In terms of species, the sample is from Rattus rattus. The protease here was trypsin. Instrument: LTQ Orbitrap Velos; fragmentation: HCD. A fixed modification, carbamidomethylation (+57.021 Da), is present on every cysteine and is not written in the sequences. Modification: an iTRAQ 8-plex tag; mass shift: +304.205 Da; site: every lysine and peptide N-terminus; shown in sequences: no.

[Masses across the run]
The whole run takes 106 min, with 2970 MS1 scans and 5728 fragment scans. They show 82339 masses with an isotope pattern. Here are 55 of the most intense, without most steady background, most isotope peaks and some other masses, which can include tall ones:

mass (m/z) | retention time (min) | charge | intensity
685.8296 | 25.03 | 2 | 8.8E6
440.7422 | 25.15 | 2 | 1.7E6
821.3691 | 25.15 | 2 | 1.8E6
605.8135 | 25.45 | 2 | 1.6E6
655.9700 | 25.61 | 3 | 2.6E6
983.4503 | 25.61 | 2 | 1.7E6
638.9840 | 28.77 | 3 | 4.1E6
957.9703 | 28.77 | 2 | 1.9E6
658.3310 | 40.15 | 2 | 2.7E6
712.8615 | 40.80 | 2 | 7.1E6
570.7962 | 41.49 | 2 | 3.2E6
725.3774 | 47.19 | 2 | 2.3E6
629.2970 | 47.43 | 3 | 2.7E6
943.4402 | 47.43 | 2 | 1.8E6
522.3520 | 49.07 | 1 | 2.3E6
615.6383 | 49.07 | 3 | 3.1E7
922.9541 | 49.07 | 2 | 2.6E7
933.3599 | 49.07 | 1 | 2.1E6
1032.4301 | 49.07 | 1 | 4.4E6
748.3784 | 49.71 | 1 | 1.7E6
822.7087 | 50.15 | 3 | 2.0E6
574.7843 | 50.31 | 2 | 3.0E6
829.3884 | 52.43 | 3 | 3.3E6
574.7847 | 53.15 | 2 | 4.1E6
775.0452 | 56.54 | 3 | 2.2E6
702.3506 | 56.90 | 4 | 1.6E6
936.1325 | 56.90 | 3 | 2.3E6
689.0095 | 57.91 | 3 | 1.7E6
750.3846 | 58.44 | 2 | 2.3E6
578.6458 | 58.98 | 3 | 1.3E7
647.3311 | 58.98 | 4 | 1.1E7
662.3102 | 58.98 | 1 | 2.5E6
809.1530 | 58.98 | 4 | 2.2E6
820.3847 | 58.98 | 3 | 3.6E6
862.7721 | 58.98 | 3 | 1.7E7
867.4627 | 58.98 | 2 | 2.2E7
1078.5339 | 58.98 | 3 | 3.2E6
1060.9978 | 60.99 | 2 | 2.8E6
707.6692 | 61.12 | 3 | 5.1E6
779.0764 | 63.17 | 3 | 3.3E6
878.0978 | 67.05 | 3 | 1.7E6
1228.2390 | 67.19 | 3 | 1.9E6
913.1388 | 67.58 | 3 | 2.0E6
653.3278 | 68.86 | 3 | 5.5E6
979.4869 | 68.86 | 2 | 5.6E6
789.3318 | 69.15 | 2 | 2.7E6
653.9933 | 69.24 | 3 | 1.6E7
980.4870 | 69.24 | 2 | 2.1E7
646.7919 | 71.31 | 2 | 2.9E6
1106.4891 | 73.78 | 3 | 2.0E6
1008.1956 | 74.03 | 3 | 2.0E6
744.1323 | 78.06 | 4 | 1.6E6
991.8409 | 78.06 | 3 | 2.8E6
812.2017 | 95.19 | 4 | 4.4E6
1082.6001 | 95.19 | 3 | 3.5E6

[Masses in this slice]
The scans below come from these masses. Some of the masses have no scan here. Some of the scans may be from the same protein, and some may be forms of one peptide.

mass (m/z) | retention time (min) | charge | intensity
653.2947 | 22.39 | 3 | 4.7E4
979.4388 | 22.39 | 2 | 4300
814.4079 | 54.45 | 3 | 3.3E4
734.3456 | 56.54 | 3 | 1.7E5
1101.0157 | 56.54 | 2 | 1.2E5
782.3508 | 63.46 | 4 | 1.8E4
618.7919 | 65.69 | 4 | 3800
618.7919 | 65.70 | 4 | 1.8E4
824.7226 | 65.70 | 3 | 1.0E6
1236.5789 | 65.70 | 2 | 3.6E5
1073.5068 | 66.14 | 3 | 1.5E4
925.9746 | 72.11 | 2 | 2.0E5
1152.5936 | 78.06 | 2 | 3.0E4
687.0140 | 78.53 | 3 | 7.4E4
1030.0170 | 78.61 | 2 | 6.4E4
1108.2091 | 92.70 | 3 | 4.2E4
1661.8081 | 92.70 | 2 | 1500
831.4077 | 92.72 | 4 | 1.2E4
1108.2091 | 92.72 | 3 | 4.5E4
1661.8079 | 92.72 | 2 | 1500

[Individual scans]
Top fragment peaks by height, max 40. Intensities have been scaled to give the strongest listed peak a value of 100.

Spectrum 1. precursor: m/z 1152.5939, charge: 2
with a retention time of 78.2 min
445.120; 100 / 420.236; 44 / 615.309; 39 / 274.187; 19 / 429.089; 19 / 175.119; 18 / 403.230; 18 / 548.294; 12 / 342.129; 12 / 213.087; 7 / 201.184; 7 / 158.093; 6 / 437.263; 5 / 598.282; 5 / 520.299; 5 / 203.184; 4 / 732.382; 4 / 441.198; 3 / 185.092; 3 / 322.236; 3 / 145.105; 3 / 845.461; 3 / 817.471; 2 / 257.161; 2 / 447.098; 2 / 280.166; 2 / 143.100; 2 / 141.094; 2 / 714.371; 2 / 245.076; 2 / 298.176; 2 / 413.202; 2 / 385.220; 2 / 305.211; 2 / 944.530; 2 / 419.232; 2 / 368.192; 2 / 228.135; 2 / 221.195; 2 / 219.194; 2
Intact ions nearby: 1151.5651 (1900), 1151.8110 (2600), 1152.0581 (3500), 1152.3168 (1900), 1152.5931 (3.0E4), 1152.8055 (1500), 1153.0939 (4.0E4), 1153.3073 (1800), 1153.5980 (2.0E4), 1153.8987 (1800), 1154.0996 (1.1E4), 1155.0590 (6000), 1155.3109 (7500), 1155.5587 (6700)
ID: DQPSLVQAIFNGDPDEVR [99%]
Ions assigned: 158.09 = y1-NH3, 175.12 = y1, 185.09 = internal PS, 213.09 = internal DP, 228.14 = internal VQ, 245.08 = internal DE, 257.16 = y2-NH3, 274.19 = y2, 280.17 = internal PSL-H2O, 298.18 = internal PSL, 305.21 = whole tag, 342.13 = internal PDE, 385.22 = y3-H2O, 403.23 = y3, 420.24 = b1, 441.20 = internal PDEV, 520.30 = a2, 548.29 = b2, 598.28 = y5-NH3, 615.31 = y5, 714.37 = b4-H2O, 732.38 = b4, 817.47 = a5, 845.46 = b5, 944.53 = b6

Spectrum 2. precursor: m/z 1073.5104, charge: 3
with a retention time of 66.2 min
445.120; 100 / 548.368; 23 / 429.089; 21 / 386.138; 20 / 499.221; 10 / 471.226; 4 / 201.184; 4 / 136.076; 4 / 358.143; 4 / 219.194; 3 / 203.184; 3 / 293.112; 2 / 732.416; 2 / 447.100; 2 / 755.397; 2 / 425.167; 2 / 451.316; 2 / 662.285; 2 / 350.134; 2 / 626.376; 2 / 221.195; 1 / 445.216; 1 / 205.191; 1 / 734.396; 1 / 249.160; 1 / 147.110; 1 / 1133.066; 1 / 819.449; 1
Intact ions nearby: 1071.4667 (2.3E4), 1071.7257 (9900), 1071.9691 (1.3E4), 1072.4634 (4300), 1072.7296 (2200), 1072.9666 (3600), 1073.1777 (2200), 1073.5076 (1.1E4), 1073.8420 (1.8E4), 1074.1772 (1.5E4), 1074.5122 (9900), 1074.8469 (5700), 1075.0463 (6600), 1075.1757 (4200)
ID: no reliable match

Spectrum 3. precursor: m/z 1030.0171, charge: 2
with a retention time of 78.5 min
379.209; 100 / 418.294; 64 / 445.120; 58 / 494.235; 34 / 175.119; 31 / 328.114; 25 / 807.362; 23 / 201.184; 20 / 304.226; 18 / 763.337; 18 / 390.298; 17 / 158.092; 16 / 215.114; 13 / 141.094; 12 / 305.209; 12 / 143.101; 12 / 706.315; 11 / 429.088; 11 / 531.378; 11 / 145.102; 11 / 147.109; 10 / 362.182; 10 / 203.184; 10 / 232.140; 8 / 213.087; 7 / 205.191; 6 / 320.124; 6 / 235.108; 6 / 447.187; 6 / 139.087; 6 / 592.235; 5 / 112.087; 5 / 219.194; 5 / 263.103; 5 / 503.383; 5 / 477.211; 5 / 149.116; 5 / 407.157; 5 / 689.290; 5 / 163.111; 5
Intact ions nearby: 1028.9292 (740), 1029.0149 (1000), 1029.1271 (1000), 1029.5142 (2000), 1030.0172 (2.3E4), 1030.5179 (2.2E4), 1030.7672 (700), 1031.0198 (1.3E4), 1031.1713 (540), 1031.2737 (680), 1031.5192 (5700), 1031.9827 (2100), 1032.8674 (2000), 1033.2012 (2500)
ID: LLSSGFDIDTPDDFGR [99%]
Ions assigned: 112.09 = immonium R-NH3, 158.09 = y1-NH3, 175.12 = y1, 213.09 = internal PD, 215.11 = y2-NH3, 232.14 = y2, 235.11 = internal FD-CO, 263.10 = internal FD, 305.21 = whole tag, 320.12 = internal GFD, 328.11 = internal PDD, 362.18 = y3-NH3, 379.21 = y3, 390.30 = a1, 407.16 = internal SGFD, 418.29 = b1, 477.21 = y4-NH3, 494.24 = y4, 503.38 = a2, 531.38 = b2, 592.24 = y5-NH3, 689.29 = y6-NH3, 706.32 = y6, 807.36 = y7

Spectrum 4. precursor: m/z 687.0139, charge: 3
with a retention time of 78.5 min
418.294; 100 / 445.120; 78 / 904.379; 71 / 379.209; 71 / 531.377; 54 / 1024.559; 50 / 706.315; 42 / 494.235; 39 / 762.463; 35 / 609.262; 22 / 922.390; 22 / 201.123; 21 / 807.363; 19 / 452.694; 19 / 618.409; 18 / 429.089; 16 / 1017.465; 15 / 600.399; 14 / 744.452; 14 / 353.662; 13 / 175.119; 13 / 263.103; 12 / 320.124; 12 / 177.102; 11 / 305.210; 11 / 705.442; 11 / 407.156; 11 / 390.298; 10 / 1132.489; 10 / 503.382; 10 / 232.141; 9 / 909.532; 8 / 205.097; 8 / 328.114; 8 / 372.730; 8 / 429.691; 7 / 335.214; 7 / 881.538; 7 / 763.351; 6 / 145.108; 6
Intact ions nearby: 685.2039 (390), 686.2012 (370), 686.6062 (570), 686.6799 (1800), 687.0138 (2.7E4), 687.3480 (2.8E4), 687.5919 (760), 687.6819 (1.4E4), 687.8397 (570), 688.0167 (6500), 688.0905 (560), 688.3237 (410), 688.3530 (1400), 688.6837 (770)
Same neutral mass as scan 3, at another charge and at about the same time. Recurring here: that scan's b1, b2, y1, y2, y3, y4, y6 and y7.
ID: LLSSGFDIDTPDDFGR [99%]
Ions assigned: 175.12 = y1, 177.10 = internal GF-CO, 201.12 = internal LS, 205.10 = internal GF, 232.14 = y2, 263.10 = internal FD, 305.21 = whole tag, 320.12 = internal GFD, 328.11 = internal PDD, 353.66 = y6(2+), 379.21 = y3, 390.30 = a1, 407.16 = internal SGFD, 418.29 = b1, 452.69 = y8-H2O(2+), 494.24 = y4, 503.38 = a2, 531.38 = b2, 600.40 = b3-H2O, 609.26 = y5, 618.41 = b3, 705.44 = b4, 706.32 = y6, 744.45 = b5-H2O, 762.46 = b5, 807.36 = y7, 881.54 = a6, 904.38 = y8-H2O, 909.53 = b6, 922.39 = y8, 1017.47 = y9-H2O, 1024.56 = b7, 1132.49 = y10-H2O

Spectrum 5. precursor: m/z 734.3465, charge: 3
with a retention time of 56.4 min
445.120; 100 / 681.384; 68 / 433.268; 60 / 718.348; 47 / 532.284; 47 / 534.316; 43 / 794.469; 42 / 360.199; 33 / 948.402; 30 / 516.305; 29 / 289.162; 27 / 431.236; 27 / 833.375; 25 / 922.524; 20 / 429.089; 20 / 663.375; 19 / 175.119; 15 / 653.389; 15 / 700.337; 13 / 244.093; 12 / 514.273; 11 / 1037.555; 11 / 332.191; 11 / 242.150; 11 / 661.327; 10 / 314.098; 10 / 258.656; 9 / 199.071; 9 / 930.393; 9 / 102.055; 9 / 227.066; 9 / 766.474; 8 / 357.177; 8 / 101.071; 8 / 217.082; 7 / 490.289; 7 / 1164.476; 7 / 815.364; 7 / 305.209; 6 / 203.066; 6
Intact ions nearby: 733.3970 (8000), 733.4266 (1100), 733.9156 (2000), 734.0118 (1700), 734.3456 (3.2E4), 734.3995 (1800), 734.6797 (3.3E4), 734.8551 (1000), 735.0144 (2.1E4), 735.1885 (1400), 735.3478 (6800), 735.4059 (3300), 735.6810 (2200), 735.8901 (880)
ID: QTFLQDSEDDGETAAGGR [99%]
Ions assigned: 101.07 = immonium Q, 102.06 = immonium E, 175.12 = y1, 199.07 = internal SE-H2O, 203.07 = internal DS, 217.08 = internal SE, 242.15 = internal LQ, 244.09 = internal QD, 289.16 = y3, 305.21 = whole tag, 357.18 = internal LQD, 360.20 = y4, 431.24 = y5, 433.27 = b1, 514.27 = y6-H2O, 516.31 = b2-H2O, 532.28 = y6, 534.32 = b2, 653.39 = a3, 661.33 = y7, 663.38 = b3-H2O, 681.38 = b3, 700.34 = y8-H2O, 718.35 = y8, 766.47 = a4, 794.47 = b4, 815.36 = y9-H2O, 833.38 = y9, 922.52 = b5, 930.39 = y10-H2O, 948.40 = y10, 1037.56 = b6, 1164.48 = y12

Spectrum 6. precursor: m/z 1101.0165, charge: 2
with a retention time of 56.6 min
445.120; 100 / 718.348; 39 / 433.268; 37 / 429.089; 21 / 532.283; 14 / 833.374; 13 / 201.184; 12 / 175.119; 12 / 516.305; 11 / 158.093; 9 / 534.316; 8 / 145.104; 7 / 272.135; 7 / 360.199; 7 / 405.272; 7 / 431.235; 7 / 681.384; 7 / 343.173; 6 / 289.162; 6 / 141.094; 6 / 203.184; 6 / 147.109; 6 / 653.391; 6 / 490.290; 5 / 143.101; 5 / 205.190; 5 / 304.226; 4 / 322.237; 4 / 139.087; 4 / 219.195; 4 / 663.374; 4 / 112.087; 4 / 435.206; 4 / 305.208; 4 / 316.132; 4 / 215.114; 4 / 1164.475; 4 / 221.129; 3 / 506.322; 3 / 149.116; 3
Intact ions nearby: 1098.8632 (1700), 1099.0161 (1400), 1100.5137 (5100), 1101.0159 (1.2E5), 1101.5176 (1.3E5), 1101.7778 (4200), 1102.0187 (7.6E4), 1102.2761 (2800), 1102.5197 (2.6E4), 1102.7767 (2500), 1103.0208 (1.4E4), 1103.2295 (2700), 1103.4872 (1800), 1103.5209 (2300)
Same neutral mass as scan 5, in a different charge state and at about the same time. Recurring here: scan 5's y1, y3, y4, y5, y6, y8, y9 and y12.
ID: QTFLQDSEDDGETAAGGR [99%]
Ions assigned: 112.09 = immonium R-NH3, 158.09 = y1-NH3, 175.12 = y1, 215.11 = y2-NH3, 272.14 = y3-NH3, 289.16 = y3, 305.21 = whole tag, 343.17 = y4-NH3, 360.20 = y4, 405.27 = a1, 431.24 = y5, 433.27 = b1, 506.32 = a2, 516.31 = b2-H2O, 532.28 = y6, 534.32 = b2, 653.39 = a3, 663.37 = b3-H2O, 681.38 = b3, 718.35 = y8, 833.37 = y9, 1164.48 = y12

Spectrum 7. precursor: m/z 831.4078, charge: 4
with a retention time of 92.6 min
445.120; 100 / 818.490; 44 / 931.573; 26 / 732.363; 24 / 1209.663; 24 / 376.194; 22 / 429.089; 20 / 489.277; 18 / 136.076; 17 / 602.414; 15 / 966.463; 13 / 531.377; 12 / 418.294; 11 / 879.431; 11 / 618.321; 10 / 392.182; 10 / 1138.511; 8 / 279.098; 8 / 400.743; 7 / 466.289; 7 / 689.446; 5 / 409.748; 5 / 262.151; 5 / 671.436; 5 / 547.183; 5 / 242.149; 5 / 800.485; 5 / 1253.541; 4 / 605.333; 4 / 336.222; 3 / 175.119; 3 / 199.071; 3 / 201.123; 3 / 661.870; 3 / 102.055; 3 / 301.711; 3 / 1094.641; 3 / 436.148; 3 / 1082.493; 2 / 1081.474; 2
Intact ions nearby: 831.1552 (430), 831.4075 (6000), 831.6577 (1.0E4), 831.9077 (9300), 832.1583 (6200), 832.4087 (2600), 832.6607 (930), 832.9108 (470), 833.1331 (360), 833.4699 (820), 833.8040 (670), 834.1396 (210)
ID: LLASEIYDILQSSNM(+15.99)ADGDSFNEINSR [99%]
Ions assigned: 102.06 = immonium E, 136.08 = immonium Y, 175.12 = y1, 242.15 = internal LQ, 262.15 = y2, 279.10 = internal YD, 376.19 = y3, 392.18 = internal IYD, 418.29 = b1, 436.15 = internal SSNM(+15.99), 489.28 = y4, 531.38 = b2, 602.41 = b3, 618.32 = y5, 671.44 = b4-H2O, 689.45 = b4, 732.36 = y6, 800.49 = b5-H2O, 818.49 = b5, 879.43 = y7, 931.57 = b6, 966.46 = y8, 1094.64 = b7, 1138.51 = y10, 1209.66 = b8, 1253.54 = y11

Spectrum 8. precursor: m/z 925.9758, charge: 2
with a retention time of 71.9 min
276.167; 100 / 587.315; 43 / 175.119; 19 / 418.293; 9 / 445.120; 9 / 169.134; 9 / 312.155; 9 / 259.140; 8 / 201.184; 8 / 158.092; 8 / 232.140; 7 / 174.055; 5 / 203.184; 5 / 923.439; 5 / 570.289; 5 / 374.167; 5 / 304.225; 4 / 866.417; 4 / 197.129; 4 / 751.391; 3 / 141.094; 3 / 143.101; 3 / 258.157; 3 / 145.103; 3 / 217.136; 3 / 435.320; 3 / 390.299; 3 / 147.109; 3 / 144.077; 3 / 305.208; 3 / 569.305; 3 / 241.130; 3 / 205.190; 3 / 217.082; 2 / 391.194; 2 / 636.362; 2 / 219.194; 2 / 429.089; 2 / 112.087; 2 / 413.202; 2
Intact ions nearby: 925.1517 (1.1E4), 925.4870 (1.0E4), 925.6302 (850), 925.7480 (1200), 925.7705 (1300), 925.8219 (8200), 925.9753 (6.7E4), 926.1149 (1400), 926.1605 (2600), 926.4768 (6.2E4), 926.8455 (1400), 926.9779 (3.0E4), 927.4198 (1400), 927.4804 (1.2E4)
ID: no peptide assigned

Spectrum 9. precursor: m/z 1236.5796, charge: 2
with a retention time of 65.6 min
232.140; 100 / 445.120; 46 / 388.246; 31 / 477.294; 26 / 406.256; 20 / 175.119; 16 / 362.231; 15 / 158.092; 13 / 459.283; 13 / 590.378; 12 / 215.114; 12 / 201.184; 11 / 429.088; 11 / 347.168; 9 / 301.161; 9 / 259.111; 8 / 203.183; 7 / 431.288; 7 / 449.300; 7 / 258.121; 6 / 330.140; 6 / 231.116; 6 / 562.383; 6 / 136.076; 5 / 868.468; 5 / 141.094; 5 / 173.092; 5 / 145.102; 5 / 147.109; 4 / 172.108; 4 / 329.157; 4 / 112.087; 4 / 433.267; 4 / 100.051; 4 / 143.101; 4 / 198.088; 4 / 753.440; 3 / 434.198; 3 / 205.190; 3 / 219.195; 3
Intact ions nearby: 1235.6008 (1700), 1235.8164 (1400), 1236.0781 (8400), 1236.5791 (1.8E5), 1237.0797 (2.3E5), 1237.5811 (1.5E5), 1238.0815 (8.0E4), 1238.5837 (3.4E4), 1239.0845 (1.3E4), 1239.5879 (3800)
ID: TALYDESCSSTLASTFSN(+0.98)GR [90%]
Ions assigned: 112.09 = immonium R-NH3, 136.08 = immonium Y, 158.09 = y1-NH3, 175.12 = y1, 215.11 = y2-NH3, 232.14 = y2, 329.16 = y3-H2O, 330.14 = y3-NH3, 347.17 = y3, 406.26 = b1, 434.20 = y4, 449.30 = a2, 459.28 = b2-H2O, 477.29 = b2, 562.38 = a3, 590.38 = b3, 753.44 = b4, 868.47 = b5

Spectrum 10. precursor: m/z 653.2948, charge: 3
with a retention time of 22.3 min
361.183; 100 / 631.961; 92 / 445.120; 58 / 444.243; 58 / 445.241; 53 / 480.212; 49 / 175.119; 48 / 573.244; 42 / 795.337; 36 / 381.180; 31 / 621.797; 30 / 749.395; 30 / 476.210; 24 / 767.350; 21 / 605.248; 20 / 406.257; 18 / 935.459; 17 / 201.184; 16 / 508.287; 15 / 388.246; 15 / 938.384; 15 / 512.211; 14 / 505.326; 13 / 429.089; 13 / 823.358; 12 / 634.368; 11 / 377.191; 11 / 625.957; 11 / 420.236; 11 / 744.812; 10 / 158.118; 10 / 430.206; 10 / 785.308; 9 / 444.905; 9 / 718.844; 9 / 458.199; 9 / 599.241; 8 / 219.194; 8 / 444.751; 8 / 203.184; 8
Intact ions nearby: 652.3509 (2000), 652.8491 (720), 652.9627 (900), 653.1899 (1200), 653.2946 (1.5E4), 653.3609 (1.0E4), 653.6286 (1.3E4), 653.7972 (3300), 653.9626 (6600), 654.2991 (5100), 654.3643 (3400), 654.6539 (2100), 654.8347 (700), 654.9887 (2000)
ID: TVEDADM(+15.99)DREDGER [99%]
Ions assigned: 175.12 = y1, 361.18 = y3, 381.18 = y6(2+), 406.26 = b1, 458.20 = y4-H2O, 476.21 = y4, 480.21 = y8-CH4SO(2+), 505.33 = b2, 512.21 = y8(2+), 605.25 = y5, 631.96 = parent-CH4SO(3+), 634.37 = b3, 749.40 = b4, 935.46 = b6

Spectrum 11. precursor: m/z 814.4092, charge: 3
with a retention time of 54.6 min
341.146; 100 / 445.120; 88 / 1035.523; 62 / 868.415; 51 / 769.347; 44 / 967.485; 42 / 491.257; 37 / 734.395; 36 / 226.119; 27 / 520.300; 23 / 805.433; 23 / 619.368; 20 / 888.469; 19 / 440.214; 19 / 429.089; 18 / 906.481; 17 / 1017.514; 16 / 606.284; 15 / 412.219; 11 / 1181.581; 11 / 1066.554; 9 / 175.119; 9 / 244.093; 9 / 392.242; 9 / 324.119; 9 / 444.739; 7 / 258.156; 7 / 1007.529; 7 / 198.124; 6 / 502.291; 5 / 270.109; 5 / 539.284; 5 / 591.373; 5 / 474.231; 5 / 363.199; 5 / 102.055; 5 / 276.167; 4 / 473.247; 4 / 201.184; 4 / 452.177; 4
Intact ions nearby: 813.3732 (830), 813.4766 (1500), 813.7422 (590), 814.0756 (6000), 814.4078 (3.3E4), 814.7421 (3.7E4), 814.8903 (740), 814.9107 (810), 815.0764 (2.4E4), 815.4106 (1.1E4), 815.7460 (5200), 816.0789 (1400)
ID: SQVDATEPQDVVVYDQSTR [99%]
Ions assigned: 102.06 = immonium E, 175.12 = y1, 198.12 = internal PQ-CO, 226.12 = internal PQ, 244.09 = internal QD, 258.16 = y2-H2O, 276.17 = y2, 341.15 = internal PQD, 363.20 = y3, 392.24 = b1, 440.21 = internal PQDV, 473.25 = y4-H2O, 474.23 = y4-NH3, 491.26 = y4, 502.29 = b2-H2O, 520.30 = b2, 539.28 = internal PQDVV, 591.37 = a3, 606.28 = y5, 619.37 = b3, 734.40 = b4, 769.35 = y6, 805.43 = b5, 868.42 = y7, 888.47 = b6-H2O, 906.48 = b6, 967.49 = y8, 1007.53 = a7, 1017.51 = b7-H2O, 1035.52 = b7, 1066.55 = y9, 1181.58 = y10

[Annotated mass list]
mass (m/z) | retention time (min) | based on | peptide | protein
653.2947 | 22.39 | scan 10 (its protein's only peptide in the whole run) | TVEDADM(+15.99)DREDGER | Anapc5 (rests on one peptide)
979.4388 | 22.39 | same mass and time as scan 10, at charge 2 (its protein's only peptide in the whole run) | TVEDADM(+15.99)DREDGER | Anapc5 (rests on one peptide)
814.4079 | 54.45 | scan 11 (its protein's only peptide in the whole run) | SQVDATEPQDVVVYDQSTR | Dusp8 (rests on one peptide)
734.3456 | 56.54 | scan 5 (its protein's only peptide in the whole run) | QTFLQDSEDDGETAAGGR | Impact (rests on one peptide)
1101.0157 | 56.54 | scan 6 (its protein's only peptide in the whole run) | QTFLQDSEDDGETAAGGR | Impact (rests on one peptide)
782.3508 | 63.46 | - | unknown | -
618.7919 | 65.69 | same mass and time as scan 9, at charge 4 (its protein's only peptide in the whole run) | TALYDESCSSTLASTFSN(+0.98)GR | Pcsk2 (rests on one peptide)
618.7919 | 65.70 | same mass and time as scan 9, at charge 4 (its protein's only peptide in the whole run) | TALYDESCSSTLASTFSN(+0.98)GR | Pcsk2 (rests on one peptide)
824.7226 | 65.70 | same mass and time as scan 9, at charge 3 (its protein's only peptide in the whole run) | TALYDESCSSTLASTFSN(+0.98)GR | Pcsk2 (rests on one peptide)
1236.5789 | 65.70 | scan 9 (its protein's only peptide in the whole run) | TALYDESCSSTLASTFSN(+0.98)GR | Pcsk2 (rests on one peptide)
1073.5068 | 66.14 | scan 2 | unknown | -
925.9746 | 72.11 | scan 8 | unknown | -
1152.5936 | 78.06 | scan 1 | DQPSLVQAIFNGDPDEVR | Ankrd28
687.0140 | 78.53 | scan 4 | LLSSGFDIDTPDDFGR | Ankrd28
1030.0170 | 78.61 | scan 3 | LLSSGFDIDTPDDFGR | Ankrd28
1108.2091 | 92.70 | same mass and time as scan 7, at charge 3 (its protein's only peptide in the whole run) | LLASEIYDILQSSNM(+15.99)ADGDSFNEINSR | Armc1 (rests on one peptide)
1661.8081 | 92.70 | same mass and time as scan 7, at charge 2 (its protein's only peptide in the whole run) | LLASEIYDILQSSNM(+15.99)ADGDSFNEINSR | Armc1 (rests on one peptide)
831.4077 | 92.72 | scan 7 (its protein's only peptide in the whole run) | LLASEIYDILQSSNM(+15.99)ADGDSFNEINSR | Armc1 (rests on one peptide)
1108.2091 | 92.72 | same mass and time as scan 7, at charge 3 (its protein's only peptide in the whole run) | LLASEIYDILQSSNM(+15.99)ADGDSFNEINSR | Armc1 (rests on one peptide)
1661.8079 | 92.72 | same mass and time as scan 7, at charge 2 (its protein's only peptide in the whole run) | LLASEIYDILQSSNM(+15.99)ADGDSFNEINSR | Armc1 (rests on one peptide)

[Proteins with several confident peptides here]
- Scans 1, 3 and 4: 2 peptides of Serine/threonine-protein phosphatase 6 regulatory ankyrin repeat subunit A (Ankrd28, A0A8I5ZRD0, Rattus norvegicus). These scans cover residues 8-25 and 391-406 of its 1053 residues.